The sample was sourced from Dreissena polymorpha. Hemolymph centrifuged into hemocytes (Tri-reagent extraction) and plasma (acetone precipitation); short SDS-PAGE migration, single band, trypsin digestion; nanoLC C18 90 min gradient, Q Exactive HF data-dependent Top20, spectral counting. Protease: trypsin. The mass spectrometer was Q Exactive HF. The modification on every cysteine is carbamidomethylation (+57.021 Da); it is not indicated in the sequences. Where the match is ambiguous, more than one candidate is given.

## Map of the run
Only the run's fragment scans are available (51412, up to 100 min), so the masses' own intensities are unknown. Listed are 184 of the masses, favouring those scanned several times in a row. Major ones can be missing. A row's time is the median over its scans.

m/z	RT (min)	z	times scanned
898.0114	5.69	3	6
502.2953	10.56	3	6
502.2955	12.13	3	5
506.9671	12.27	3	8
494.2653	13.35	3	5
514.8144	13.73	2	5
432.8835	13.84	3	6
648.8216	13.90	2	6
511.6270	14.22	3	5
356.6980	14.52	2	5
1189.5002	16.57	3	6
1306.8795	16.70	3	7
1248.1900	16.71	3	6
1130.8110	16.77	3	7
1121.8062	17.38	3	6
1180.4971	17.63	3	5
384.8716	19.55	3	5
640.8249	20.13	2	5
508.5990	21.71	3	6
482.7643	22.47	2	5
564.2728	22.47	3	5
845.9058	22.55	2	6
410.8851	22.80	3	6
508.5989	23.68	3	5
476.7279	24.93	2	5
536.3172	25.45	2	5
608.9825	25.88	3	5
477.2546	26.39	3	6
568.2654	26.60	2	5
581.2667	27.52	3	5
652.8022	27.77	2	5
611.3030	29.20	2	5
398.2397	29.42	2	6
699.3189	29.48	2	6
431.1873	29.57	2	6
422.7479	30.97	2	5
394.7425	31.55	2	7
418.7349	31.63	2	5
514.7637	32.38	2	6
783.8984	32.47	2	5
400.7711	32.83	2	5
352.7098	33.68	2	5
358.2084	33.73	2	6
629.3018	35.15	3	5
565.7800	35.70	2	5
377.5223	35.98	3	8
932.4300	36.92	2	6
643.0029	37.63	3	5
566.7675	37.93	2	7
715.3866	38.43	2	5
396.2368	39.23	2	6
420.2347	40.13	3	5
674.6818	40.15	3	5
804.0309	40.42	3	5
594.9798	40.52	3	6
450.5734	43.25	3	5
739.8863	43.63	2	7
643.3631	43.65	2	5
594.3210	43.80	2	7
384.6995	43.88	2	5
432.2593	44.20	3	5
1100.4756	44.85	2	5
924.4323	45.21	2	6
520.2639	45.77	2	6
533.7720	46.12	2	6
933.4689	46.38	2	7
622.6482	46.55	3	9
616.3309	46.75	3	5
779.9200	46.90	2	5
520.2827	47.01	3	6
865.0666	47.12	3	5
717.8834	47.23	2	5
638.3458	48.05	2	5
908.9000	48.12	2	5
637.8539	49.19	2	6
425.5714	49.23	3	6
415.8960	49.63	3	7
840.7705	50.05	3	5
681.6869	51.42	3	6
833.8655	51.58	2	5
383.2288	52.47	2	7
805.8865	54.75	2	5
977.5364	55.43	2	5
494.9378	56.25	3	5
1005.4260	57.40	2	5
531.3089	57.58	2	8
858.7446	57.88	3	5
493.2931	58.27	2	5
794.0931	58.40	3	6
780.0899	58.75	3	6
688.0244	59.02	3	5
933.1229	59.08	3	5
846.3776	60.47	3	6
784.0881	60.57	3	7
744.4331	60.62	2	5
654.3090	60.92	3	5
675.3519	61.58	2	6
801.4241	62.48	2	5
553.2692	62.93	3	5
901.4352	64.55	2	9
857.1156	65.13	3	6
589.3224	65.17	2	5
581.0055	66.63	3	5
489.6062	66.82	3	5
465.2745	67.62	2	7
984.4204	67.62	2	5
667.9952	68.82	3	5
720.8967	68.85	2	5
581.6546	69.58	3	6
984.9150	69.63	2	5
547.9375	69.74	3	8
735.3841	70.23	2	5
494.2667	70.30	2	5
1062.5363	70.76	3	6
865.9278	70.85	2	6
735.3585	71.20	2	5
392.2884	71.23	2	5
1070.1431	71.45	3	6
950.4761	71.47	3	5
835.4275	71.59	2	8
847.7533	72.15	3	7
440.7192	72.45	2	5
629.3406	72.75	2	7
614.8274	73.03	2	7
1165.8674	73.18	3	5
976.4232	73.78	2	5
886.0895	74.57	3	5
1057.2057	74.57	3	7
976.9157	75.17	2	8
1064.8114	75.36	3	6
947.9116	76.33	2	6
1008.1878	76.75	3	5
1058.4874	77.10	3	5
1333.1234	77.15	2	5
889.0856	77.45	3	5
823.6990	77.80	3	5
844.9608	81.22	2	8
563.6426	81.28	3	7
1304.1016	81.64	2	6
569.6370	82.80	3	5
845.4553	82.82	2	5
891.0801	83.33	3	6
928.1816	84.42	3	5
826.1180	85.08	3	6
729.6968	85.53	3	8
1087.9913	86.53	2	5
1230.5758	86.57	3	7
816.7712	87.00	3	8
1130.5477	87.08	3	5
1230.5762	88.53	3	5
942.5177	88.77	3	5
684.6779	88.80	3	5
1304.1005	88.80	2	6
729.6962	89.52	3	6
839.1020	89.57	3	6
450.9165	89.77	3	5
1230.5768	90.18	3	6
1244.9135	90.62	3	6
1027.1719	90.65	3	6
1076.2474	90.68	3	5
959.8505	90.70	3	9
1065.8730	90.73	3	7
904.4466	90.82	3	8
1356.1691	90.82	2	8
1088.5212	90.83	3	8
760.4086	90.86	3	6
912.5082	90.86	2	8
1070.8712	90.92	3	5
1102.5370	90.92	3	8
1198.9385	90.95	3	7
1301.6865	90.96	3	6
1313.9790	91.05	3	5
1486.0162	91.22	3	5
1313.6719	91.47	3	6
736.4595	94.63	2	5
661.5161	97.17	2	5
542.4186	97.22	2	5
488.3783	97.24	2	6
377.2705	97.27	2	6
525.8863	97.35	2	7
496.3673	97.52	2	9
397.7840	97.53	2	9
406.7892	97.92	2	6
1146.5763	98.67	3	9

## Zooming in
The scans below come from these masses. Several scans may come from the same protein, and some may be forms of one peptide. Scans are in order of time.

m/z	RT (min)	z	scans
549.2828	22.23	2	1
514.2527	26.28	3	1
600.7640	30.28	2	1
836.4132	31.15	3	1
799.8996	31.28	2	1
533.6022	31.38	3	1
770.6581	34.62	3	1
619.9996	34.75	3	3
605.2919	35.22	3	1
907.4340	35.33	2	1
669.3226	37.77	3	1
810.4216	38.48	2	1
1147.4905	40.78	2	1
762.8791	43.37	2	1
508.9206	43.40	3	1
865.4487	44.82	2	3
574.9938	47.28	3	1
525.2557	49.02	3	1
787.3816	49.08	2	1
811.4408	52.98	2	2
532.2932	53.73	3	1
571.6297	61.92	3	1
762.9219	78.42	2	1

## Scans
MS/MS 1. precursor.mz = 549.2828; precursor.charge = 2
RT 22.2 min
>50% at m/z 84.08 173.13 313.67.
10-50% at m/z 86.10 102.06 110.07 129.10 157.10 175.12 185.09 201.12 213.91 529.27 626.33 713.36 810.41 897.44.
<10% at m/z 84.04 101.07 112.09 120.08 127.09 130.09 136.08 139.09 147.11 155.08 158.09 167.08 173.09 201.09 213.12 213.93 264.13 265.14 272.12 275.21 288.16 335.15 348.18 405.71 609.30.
Fragment matches: y1 +R (175.12), y4 +PQE (529.27), y5 +P (626.33), y5(2+) (313.67), y6 +S (713.36), y7 +P (810.41), y7(2+) (405.71), y8 +S (897.44), b2 +TV (201.12), b3 +S (288.16), y1-NH3 (158.09), y5-NH3 (609.30), y6-H2O(2+) (348.18), a2 (173.13), internal SP-CO (157.10), internal SP-H2O (167.08), internal SP (185.09), internal SPS (272.12), immonium E-H2O (84.04), immonium Q (101.07), immonium E (102.06), immonium R-NH3 (112.09)
Interpretation: TVSPSPPQER, very high, 99%

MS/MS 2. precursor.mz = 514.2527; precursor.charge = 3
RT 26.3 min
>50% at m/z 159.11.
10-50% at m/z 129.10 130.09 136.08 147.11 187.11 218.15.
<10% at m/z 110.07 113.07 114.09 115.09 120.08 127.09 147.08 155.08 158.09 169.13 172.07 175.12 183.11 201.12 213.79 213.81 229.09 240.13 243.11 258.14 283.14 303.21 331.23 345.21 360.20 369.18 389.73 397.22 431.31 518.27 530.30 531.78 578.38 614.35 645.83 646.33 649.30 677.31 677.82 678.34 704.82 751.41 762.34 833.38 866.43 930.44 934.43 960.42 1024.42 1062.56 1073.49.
Fragment matches: y1 +K (147.11), y2 +A (218.15), y3 +L (331.23), y6 +M(ox)AE (678.34), y8 +DH (930.44), y13(2+) (649.30), y14(2+) +G (677.82), b2 +SV (187.11), y1-H2O (129.10), y1-NH3 (130.09), y2-NH3 (201.12), y6-CH4SO (614.35), y7-CH4SO (751.41), y8-CH4SO (866.43), y10-CH4SO (1062.56), y14-CH4SO(2+) (645.83), b4-H2O (283.14), a2 (159.11), internal GP-CO (127.09), internal GP (155.08), internal GGG (172.07), internal GGGG (229.09), internal GPVD (369.18), immonium H (110.07), y14-CH4SO(2+) 13C (646.33)
Interpretation: SVGGGGPVDHM(ox)AELAK, high, 90%

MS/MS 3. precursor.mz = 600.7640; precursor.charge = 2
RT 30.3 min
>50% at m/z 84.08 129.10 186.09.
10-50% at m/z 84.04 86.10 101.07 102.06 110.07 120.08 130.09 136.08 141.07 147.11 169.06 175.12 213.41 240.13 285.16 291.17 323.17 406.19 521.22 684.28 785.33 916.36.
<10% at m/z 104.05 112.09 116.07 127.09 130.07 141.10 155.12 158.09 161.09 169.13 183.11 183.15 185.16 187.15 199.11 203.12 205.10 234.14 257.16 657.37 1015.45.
Fragment matches: y1 +K (147.11), y2 +S (234.14), y3 +G (291.17), y4 +D (406.19), y5 +D (521.22), y6 +Y (684.28), y7 +T (785.33), y8 +M (916.36), y9 +V (1015.45), b2 +AN (186.09), b3 +V (285.16), y1-H2O (129.10), y1-NH3 (130.09), b2-NH3 (169.06), a2 (158.09), a3 (257.16), immonium K-NH3 (84.08), immonium M (104.05), immonium Y (136.08)
Interpretation: ANVMTYDDGSK, very high, 99%

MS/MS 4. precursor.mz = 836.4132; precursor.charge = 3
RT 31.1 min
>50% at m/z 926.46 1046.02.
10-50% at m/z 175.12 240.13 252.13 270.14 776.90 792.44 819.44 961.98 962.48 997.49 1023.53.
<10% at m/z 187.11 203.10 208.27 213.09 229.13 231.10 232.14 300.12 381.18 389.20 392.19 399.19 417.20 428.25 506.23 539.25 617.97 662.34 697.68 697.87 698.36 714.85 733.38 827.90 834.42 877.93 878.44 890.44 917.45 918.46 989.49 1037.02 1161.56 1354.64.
Fragment matches: y1 +R (175.12), y2 +G (232.14), y12 (1023.53), y15(2+) +SGR (662.34), y16(2+) +A (697.87), y17(2+) +A (733.38), y18(2+) +S (776.90), y19(2+) +D (834.42), y20(2+) +S (877.93), y21(2+) +P (926.46), y22(2+) +A (961.98), y23(2+) +A (997.49), b2 +VS (187.11), b4 +TE (417.20), b24(2+) (1046.02), y21-H2O(2+) (917.45), b3-H2O (270.14), b4-H2O (399.19), b24-H2O(2+) (1037.02), a4 (389.20), internal TE-CO (203.10), internal TE-H2O (213.09), internal TE (231.10), internal PAA (240.13), internal PSD (300.12), internal PAAPSD (539.25), y22(2+) 13C (962.48)
Interpretation: VSTEPAAPSDSAASGRPPAGGGVANAGR, very high, 99%

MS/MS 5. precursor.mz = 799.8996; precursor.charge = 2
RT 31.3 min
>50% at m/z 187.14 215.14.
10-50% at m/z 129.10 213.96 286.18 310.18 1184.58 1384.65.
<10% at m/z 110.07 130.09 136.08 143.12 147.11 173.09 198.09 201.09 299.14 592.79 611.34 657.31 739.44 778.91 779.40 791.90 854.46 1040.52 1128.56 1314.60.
Fragment matches: y1 +K (147.11), y2 +Y (310.18), y5 +SLT (611.34), y6 +K (739.44), y7 +D (854.46), y9 +AD (1040.52), y11 +GS (1184.58), y11(2+) (592.79), y12(2+) +E (657.31), y13 +A (1384.65), b2 +TL (215.14), b3 +A (286.18), y1-H2O (129.10), y1-NH3 (130.09), a2 (187.14), internal AE-CO (173.09), internal AE (201.09), immonium Y (136.08)
Interpretation: TLAEGSADDKSLTYK, very high, 99%

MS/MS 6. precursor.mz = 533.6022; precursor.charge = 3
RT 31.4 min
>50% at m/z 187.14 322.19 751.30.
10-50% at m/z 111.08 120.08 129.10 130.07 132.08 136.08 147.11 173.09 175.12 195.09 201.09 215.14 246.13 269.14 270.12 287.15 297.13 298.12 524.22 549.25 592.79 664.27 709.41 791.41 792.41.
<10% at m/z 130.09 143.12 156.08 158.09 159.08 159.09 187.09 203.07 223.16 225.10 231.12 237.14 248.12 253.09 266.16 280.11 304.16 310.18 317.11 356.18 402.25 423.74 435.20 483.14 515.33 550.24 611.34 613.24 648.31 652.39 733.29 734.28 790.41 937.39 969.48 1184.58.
Same neutral mass as scan 5, at another charge and at about the same time. Recurring here: that scan's b2, y1, y2, y5, y11 and y11(2+).
Fragment matches: y1 +K (147.11), y2 +Y (310.18), y5 +SLT (611.34), y8 +DDK (969.48), y11 +GSA (1184.58), y11(2+) (592.79), b2 +TL (215.14), y1-H2O (129.10), y1-NH3 (130.09), y12-H2O(2+) (648.31), a2 (187.14), immonium Y (136.08)
Interpretation: TLAEGSADDKSLTYK, high, 90%

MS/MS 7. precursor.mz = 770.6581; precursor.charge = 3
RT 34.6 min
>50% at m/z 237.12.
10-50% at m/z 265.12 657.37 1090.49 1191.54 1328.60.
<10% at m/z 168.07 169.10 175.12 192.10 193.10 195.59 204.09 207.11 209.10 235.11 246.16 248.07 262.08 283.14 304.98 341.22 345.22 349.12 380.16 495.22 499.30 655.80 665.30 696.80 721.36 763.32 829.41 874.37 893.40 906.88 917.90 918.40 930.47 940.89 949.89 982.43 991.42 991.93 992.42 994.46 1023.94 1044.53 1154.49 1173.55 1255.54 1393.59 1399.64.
Fragment matches: y1 +R (175.12), y2 +A (246.16), y3 +V (345.22), y7 (721.36), y9 +GD (893.40), y10 +T (994.46), y11 +C (1154.49), y12 +T (1255.54), y13(2+) +H (696.80), y18(2+) (949.89), b2 +TY (265.12), y5-CH4SO (499.30), y7-CH4SO (657.37), y9-CH4SO (829.41), y11-CH4SO (1090.49), y12-CH4SO (1191.54), y13-CH4SO (1328.60), y14-CH4SO (1399.64), y18-CH4SO(2+) (917.90), y18-H2O(2+) (940.89), a2 (237.12), internal FS-CO (207.11), internal AH (209.10), internal FS (235.11), internal SC (248.07), internal CT (262.08), internal SCT (349.12), y18-CH4SO(2+) 13C (918.40)
Interpretation: TYFSCTSAHTCTGDGTAM(ox)VAR, very high, 99%

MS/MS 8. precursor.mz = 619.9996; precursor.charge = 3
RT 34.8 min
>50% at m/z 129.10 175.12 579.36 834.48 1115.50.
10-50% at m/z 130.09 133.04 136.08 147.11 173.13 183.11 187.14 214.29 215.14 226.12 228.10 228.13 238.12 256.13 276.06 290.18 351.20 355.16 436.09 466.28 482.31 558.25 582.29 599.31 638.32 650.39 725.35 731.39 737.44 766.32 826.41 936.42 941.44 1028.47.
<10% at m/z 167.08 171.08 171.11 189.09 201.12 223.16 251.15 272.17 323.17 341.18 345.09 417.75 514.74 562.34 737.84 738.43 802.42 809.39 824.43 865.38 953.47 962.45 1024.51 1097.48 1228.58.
Fragment matches: y1 +R (175.12), y4 +PPI (482.31), y5 +P (579.36), y5(2+) (290.18), y6 +A (650.39), y7 +S (737.44), y8 +P (834.48), y8(2+) (417.75), b5 (599.31), b7 +PQ (824.43), b8 +E (953.47), b9 +A (1024.51), y5-NH3 (562.34), b2-NH3 (226.12), b5-NH3 (582.29), internal APS-H2O (238.12), internal APS (256.13), internal PQE (355.16)
Interpretation: KNIENPQEAPSAPPPIR, very high, 99%

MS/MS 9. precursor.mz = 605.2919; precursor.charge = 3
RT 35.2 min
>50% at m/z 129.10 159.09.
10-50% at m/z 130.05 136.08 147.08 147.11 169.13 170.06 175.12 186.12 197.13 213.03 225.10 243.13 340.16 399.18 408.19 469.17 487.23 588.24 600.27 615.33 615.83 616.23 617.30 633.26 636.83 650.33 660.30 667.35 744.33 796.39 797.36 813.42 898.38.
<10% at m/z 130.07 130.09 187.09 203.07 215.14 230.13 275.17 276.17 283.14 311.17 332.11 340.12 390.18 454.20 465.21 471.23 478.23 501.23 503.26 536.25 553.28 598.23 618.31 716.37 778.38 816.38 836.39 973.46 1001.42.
Fragment matches: y1 +Q (147.08), y2 +K (275.17), y5 +GNG (503.26), y6 +N (617.30), y7 +V (716.37), y8 +P (813.42), b2 +HS (225.10), b3 +D (340.12), b4 +E (469.17), b5 +F (616.23), b6 +K (744.33), b7(2+) +A (408.19), b8(2+) +W (501.23), y1-NH3 (130.05), y6-NH3 (600.27), y8-NH3 (796.39), b5-H2O (598.23), b7-H2O (797.36), b7-H2O(2+) (399.18), a5 (588.24), internal PV-CO (169.13), internal GK (186.12), internal PV (197.13), internal SD (203.07), internal FK (276.17), internal PVN (311.17), internal SDE (332.11), immonium W (159.09)
Interpretation: HSDEFKAWPVNGNGKQ, very high, 99%

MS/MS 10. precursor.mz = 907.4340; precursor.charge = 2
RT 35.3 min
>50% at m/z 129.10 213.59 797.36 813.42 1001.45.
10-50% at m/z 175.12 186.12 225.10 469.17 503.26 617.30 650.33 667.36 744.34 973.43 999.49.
Same neutral mass as scan 9, at another charge and at about the same time. Recurring here: scan 9's b2, b4, b6, y5, y6 and y8.
Fragment matches: y5 (503.26), y6 +N (617.30), y8 +PV (813.42), y9 +W (999.49), b2 +HS (225.10), b4 +DE (469.17), b6 +FK (744.34), b8 +AW (1001.45), b7-H2O (797.36), internal GK (186.12)
Interpretation: HSDEFKAWPVNGNGKQ, high, 90%

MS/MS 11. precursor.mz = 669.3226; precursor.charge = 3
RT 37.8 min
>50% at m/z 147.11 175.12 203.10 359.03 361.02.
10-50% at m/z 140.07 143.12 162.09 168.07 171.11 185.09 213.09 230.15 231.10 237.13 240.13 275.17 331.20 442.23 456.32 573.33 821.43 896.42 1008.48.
Fragment matches: -
Interpretation: unidentified

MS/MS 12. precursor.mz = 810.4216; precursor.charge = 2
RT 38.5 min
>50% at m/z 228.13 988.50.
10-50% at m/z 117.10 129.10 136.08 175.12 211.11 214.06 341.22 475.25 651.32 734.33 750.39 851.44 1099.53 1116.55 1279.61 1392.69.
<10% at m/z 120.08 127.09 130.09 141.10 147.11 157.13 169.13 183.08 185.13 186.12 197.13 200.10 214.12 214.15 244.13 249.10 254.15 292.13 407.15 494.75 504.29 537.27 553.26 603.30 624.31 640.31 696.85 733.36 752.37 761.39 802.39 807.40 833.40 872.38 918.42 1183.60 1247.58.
Fragment matches: y1 +R (175.12), y4 +NTF (537.27), y5 +N (651.32), y6 +V (750.39), y7 +T (851.44), y8 +H (988.50), y8(2+) (494.75), y9 +Q (1116.55), y10 +Y (1279.61), y10(2+) (640.31), y11 +I (1392.69), y11(2+) (696.85), b2 +VQ (228.13), b3 +I (341.22), b4 +Y (504.29), y6-NH3 (733.36), y9-NH3 (1099.53), b2-NH3 (211.11), b6-NH3 (752.37), internal VN-CO (186.12), internal VN (214.12), internal YQ (292.13), immonium F (120.08), immonium Y (136.08)
Interpretation: VQIYQHTVNNTFR, very high, 99%

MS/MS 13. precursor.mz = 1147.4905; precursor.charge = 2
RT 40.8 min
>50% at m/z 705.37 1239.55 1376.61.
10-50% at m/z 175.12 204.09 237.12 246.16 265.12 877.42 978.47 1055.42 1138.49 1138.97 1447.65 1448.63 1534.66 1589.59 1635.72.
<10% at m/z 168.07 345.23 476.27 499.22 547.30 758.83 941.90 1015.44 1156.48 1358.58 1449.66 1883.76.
Relative to scan 7, the neutral mass is about 15.99 Da lighter. Shared peaks include that scan's b2, y1, y2 and y3. Shifted by that mass: scan 7's y7 to 705.37, y9 to 877.42, y10 to 978.47, y11 to 1138.49, y12 to 1239.55.
Fragment matches: y1 +R (175.12), y2 +A (246.16), y3 +V (345.23), y4 +M (476.27), y5 +A (547.30), y7 +GT (705.37), y9 +GD (877.42), y10 +T (978.47), y11 +C (1138.49), y12 +T (1239.55), y13 +H (1376.61), y14 +A (1447.65), y15 +S (1534.66), y16 +T (1635.72), y18(2+) +SC (941.90), y19(2+) +F (1015.44), b2 +TY (265.12), b4 +FS (499.22), b9 (1055.42), b10 +T (1156.48), b14 (1589.59), y13-H2O (1358.58), y15-H2O(2+) (758.83), a2 (237.12), prec-NH3(2+) (1138.97)
Interpretation: TYFSCTSAHTCTGDGTAMVAR, very high, 99%

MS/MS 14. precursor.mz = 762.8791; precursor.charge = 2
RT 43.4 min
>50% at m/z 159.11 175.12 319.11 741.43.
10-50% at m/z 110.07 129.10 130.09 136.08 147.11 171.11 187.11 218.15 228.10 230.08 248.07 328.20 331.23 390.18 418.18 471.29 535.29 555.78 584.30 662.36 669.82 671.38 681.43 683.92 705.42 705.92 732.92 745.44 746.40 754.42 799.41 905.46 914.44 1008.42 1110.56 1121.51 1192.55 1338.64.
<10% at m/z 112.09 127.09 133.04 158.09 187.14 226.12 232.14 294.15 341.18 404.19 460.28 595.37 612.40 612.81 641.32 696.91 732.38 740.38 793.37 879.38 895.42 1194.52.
Relative to scan 2, this peptide measures about 15.99 Da lighter. Shared peaks include that scan's b2, y1, y2 and y3. Moved by the same mass, divided by the ion's charge: that scan's y6 to 662.36, y8 to 914.44, y13(2+) to 641.32, y14(2+) to 669.82.
Fragment matches: y1 +K (147.11), y2 +A (218.15), y3 +L (331.23), y4 +E (460.28), y6 +MA (662.36), y7 +H (799.41), y8 +D (914.44), y10 +PV (1110.56), y10(2+) (555.78), y11(2+) +G (584.30), y12(2+) +G (612.81), y13(2+) +G (641.32), y14 +G (1338.64), y14(2+) (669.82), b2 +SV (187.11), b13 (1194.52), y1-H2O (129.10), y1-NH3 (130.09), b3-H2O (226.12), a2 (159.11), immonium H (110.07)
Interpretation: SVGGGGPVDHMAELAK, very high, 99%

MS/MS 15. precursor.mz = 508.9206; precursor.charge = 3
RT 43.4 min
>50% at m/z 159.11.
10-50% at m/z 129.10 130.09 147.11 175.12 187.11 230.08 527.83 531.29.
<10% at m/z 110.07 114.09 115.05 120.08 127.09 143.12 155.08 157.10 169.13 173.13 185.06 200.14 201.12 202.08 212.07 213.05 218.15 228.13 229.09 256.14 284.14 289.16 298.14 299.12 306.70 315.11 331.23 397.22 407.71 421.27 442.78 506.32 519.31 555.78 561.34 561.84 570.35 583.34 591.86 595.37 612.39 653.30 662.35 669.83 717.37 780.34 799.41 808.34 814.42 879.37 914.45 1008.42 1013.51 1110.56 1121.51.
The same neutral mass as scan 14, at another charge and at about the same time. The peaks in common include that scan's y2, y3, y6, y7, y8, y10, y10(2+) and y14(2+).
Fragment matches: y1 +K (147.11), y2 +A (218.15), y3 +L (331.23), y6 +MAE (662.35), y7 +H (799.41), y8 +D (914.45), y9 +V (1013.51), y10 +P (1110.56), y10(2+) (555.78), y14(2+) (669.83), b2 +SV (187.11), y1-H2O (129.10), y1-NH3 (130.09), y2-H2O (200.14), y2-NH3 (201.12), a2 (159.11), internal GG (115.05), internal GP-CO (127.09), internal GP (155.08), internal VG (157.10), internal GGGG (229.09), immonium H (110.07)
Interpretation: SVGGGGPVDHMAELAK, very high, 99%

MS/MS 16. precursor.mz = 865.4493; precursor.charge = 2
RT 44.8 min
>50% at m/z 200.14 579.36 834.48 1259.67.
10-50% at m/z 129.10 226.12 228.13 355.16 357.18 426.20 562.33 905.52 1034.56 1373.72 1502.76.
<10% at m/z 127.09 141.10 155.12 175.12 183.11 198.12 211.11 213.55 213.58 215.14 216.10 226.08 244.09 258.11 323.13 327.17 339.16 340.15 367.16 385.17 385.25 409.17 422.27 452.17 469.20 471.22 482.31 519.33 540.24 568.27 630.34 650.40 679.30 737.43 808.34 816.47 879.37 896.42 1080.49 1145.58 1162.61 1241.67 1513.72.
Relative to scan 8, this peptide measures about 128.09 Da lighter. Shared peaks include that scan's y1, y4, y5, y6, y7 and y8. Shifted by that mass: scan 8's b5 to 471.22 (b4 here), b9 to 896.42 (b8 here).
Fragment matches: y1 +R (175.12), y3 +PI (385.25), y4 +P (482.31), y5 +P (579.36), y6 +A (650.40), y7 +S (737.43), y8 +P (834.48), y9 +A (905.52), y10 +E (1034.56), y11 +Q (1162.61), y12 +P (1259.67), y12(2+) (630.34), y13 +N (1373.72), y14 +E (1502.76), b2 +NI (228.13), b3 +E (357.18), b4 +N (471.22), b5 +P (568.27), b8 +QEA (896.42), b10 +PS (1080.49), y5-NH3 (562.33), y8-H2O (816.47), y11-NH3 (1145.58), y12-H2O (1241.67), b2-NH3 (211.11), b3-H2O (339.16), b3-NH3 (340.15), b6-NH3 (679.30), b7-NH3 (808.34), b8-NH3 (879.37), a2 (200.14), internal PQ-CO (198.12), internal EN-CO (216.10), internal EN-H2O (226.08), internal PQ (226.12), internal EN (244.09), internal QE (258.11), internal APSA (327.17), internal PQE (355.16), internal EAPS (385.17), internal PQEA (426.20), internal ENPQ (469.20)
Interpretation: NIENPQEAPSAPPPIR, very high, 99%

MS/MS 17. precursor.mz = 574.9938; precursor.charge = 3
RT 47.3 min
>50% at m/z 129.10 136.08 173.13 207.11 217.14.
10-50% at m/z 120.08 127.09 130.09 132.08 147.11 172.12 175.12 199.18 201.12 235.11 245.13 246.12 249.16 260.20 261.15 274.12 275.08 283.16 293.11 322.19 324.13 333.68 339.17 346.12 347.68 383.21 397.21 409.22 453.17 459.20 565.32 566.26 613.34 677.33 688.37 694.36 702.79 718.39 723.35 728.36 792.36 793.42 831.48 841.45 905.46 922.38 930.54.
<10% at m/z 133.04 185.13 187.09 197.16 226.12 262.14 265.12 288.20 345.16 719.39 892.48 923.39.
Fragment matches: y1 +K (147.11), y2 +L (260.20), y6 (718.39), y7 +I (831.48), y8 +V (930.54), b5(2+) (283.16), b6(2+) +E (347.68), b7 +V (793.42), b7(2+) (397.21), b8 +V (892.48), y1-H2O (129.10), y1-NH3 (130.09), b6-NH3 (677.33), b6-NH3(2+) (339.17), internal ADH (324.13), internal CAI (345.16), internal NCA (346.12), internal ADHE (453.17), internal INCA (459.20), immonium C(cam) (133.04)
Interpretation: KLADHEVVINCAILK, high, 90%

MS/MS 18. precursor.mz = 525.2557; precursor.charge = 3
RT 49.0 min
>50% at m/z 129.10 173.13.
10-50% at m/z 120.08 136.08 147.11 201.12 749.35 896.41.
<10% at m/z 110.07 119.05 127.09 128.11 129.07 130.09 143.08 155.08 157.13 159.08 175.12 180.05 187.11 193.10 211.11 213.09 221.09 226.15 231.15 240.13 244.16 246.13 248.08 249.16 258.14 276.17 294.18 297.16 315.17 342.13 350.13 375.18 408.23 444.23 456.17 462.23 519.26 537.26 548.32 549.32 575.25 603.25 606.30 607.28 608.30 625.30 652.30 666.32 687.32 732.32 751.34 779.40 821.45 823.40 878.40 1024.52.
Fragment matches: y1 +K (147.11), y2 +F (294.18), y3 +N (408.23), y4 +E (537.26), y5 +D (652.30), y6 +P (749.35), y6(2+) (375.18), y7 +F (896.41), y8 +K (1024.52), y11(2+) +YGE (687.32), b2 +SI (201.12), b9(2+) (519.26), y1-H2O (129.10), y1-NH3 (130.09), y2-H2O (276.17), y6-NH3 (732.32), y7-H2O (878.40), a2 (173.13), internal YG-CO (193.10), internal PD (213.09), internal YG (221.09), internal EK-H2O (240.13), internal EK (258.14), internal GEK-H2O (297.16), internal GEK (315.17), internal PDE (342.13), internal YGE (350.13), internal PDEN (456.17), internal GEKF (462.23), internal PDENF (603.25), immonium F (120.08), immonium Y (136.08)
Interpretation: SIYGEKFPDENFK, very high, 98%

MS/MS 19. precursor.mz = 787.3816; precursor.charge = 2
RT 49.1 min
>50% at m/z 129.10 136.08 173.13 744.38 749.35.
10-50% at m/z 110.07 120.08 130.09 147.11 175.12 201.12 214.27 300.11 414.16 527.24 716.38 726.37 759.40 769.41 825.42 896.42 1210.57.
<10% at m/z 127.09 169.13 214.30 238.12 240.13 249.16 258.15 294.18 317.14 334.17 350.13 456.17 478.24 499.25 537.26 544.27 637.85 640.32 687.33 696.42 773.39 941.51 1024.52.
The same neutral mass as scan 18, at another charge and at about the same time. Shared peaks include that scan's b2, y1, y2, y4, y6, y7, y8 and y11(2+).
Fragment matches: y1 +K (147.11), y2 +F (294.18), y4 +EN (537.26), y6 +PD (749.35), y7 +F (896.42), y8 +K (1024.52), y10 +GE (1210.57), y11(2+) +Y (687.33), b2 +SI (201.12), b7 (825.42), y1-H2O (129.10), y1-NH3 (130.09), a2 (173.13), internal EK-H2O (240.13), internal EK (258.15), internal YGE (350.13), internal PDEN (456.17), immonium F (120.08), immonium Y (136.08)
Interpretation: SIYGEKFPDENFK, very high, 99%

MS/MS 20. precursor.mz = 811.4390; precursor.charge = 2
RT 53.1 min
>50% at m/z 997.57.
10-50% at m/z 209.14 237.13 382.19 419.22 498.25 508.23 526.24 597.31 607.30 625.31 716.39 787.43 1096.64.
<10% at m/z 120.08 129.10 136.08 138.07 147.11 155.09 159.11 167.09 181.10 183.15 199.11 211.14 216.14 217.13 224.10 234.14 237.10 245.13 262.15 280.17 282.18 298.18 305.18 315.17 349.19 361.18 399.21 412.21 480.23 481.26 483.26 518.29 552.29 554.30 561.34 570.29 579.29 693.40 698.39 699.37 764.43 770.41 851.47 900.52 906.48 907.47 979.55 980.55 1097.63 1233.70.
Fragment matches: -
Interpretation: no peptide assigned

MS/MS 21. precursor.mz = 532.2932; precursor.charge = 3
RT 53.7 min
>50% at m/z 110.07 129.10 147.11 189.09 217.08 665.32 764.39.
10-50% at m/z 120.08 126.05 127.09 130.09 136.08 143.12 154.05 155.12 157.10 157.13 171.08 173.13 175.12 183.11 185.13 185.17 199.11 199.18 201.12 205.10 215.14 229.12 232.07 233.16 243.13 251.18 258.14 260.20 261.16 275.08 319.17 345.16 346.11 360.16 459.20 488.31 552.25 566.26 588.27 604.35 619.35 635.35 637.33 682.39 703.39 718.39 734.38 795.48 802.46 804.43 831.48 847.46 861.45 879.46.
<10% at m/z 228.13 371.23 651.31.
Relative to scan 17, the neutral mass is about 128.10 Da lighter. Shared peaks include scan 17's y1, y2, y6 and y7. Shifted by that mass: that scan's b7 to 665.32 (b6 here), b8 to 764.39 (b7 here).
Fragment matches: y1 +K (147.11), y2 +L (260.20), y5 +CAI (604.35), y6 +N (718.39), y7 +I (831.48), b2 +LA (185.13), b5 +DHE (566.26), b6 +V (665.32), b7 +V (764.39), y1-H2O (129.10), y1-NH3 (130.09), a2 (157.13), a6 (637.33), internal CAI (345.16), internal INCA (459.20), immonium H (110.07)
Interpretation: LADHEVVINCAILK, very high, 99%

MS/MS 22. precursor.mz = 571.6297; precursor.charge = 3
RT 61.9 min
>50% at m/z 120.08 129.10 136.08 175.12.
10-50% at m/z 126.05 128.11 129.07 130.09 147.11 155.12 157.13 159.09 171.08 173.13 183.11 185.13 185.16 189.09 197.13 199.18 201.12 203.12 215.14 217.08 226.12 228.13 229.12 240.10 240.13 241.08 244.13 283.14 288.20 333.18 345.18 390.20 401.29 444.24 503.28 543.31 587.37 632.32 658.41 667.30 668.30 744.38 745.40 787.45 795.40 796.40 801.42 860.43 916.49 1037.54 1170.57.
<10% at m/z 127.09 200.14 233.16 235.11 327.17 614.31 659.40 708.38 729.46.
Fragment matches: y1 +K (147.11), y3 +GE (333.18), y4 +G (390.20), y5 +I (503.28), y6 +E (632.32), y7 +I (745.40), y8 +D (860.43), y10 +YF (1170.57), b2 +VT (201.12), b4 +DK (444.24), b5 +V (543.31), y1-H2O (129.10), y1-NH3 (130.09), y6-H2O (614.31), b2-H2O (183.11), b6-NH3(2+) (345.18), a2 (173.13), internal IGG (228.13), immonium F (120.08), immonium Y (136.08)
Interpretation: VTDKVYFDIEIGGEK, very high, 99%

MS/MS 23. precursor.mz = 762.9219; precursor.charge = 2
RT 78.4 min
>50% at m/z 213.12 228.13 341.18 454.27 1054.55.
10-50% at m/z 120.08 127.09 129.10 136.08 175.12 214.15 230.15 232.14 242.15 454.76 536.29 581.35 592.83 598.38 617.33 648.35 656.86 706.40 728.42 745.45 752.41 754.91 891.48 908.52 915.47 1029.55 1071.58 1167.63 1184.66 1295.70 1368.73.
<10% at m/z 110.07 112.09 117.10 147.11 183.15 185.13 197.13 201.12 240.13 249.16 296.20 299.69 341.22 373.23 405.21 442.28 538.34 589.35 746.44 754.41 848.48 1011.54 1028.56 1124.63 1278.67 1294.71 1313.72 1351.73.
Fragment matches: y1 +R (175.12), y2 +G (232.14), y5 +PIR (598.38), y6 +F (745.45), y6(2+) (373.23), y7 +Y (908.52), y7(2+) (454.76), y8 +Y (1071.58), y8(2+) (536.29), y9 +L (1184.66), y9(2+) (592.83), y10(2+) +Q (656.86), y11(2+) +V (706.40), b2 +(ac)-AV (213.12), b3 +Q (341.18), b4 +L (454.27), b5 +Y (617.33), y5-NH3 (581.35), y6-NH3 (728.42), y7-NH3 (891.48), y8-NH3 (1054.55), y9-NH3 (1167.63), y10-NH3 (1295.70), y10-NH3(2+) (648.35), a2 (185.13), prec-NH3(2+) (754.41), internal QL-CO (214.15), internal VQ (228.13), internal QL (242.15), internal VQL (341.22), internal QLY (405.21), immonium R-NH3 (112.09), immonium F (120.08), immonium Y (136.08), prec-NH3(2+) 13C (754.91)
Interpretation: (ac)-AVQLYYFPIRGR, very high, 99%

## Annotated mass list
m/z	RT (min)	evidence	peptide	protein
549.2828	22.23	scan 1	TVSPSPPQER	WH1 domain-containing protein (A0A9D4KVA4)
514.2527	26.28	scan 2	SVGGGGPVDHM(ox)AELAK	WH1 domain-containing protein (A0A9D4KVA4)
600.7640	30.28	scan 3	ANVMTYDDGSK	WH1 domain-containing protein (A0A9D4KVA4)
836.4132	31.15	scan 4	VSTEPAAPSDSAASGRPPAGGGVANAGR	WH1 domain-containing protein (A0A9D4KVA4)
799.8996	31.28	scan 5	TLAEGSADDKSLTYK	Peptidyl-prolyl cis-trans isomerase (A0A9D4QN57)
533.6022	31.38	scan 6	TLAEGSADDKSLTYK	Peptidyl-prolyl cis-trans isomerase (A0A9D4QN57)
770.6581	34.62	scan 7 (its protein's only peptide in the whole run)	TYFSCTSAHTCTGDGTAM(ox)VAR	FAD-dependent oxidoreductase 2 FAD-binding domain-containing protein (A0A9D4NP31) (rests on one peptide)
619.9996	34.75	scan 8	KNIENPQEAPSAPPPIR	WH1 domain-containing protein (A0A9D4KVA4)
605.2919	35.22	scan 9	HSDEFKAWPVNGNGKQ	glutathione transferase (A0A9D4CEL0)
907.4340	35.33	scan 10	HSDEFKAWPVNGNGKQ	glutathione transferase (A0A9D4CEL0)
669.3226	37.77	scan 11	not assigned	-
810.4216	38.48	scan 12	VQIYQHTVNNTFR	WH1 domain-containing protein (A0A9D4KVA4)
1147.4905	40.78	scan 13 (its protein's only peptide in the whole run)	TYFSCTSAHTCTGDGTAMVAR	FAD-dependent oxidoreductase 2 FAD-binding domain-containing protein (A0A9D4NP31) (rests on one peptide)
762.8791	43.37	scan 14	SVGGGGPVDHMAELAK	WH1 domain-containing protein (A0A9D4KVA4)
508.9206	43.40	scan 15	SVGGGGPVDHMAELAK	WH1 domain-containing protein (A0A9D4KVA4)
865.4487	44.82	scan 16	NIENPQEAPSAPPPIR	WH1 domain-containing protein (A0A9D4KVA4)
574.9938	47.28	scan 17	KLADHEVVINCAILK	WH1 domain-containing protein (A0A9D4KVA4)
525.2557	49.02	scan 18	SIYGEKFPDENFK	Peptidyl-prolyl cis-trans isomerase (A0A9D4QN57)
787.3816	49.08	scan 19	SIYGEKFPDENFK	Peptidyl-prolyl cis-trans isomerase (A0A9D4QN57)
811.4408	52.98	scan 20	not assigned	-
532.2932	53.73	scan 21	LADHEVVINCAILK	WH1 domain-containing protein (A0A9D4KVA4)
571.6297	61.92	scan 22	VTDKVYFDIEIGGEK	Peptidyl-prolyl cis-trans isomerase (A0A9D4QN57)
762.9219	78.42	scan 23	(ac)-AVQLYYFPIRGR	glutathione transferase (A0A9D4CEL0)

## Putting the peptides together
- Scans 1, 2, 3, 4, 8, 12, 14, 15, 16, 17 and 21: 9 peptides of WH1 domain-containing protein (DPMN_088848, A0A9D4KVA4). These scans cover residues 11-21, 35-47, 52-66, 268-311 and 317-343 of its 469 residues.
- Scans 5, 6, 18, 19 and 22: 3 peptides of Peptidyl-prolyl cis-trans isomerase (DPMN_109591, A0A9D4QN57). These scans cover residues 29-43, 65-79 and 107-119 of its 210 residues.
- Scans 9, 10 and 23: 2 peptides of glutathione transferase (DPMN_049577, A0A9D4CEL0). These scans cover residues 170-181 and 358-373 of its 373 residues.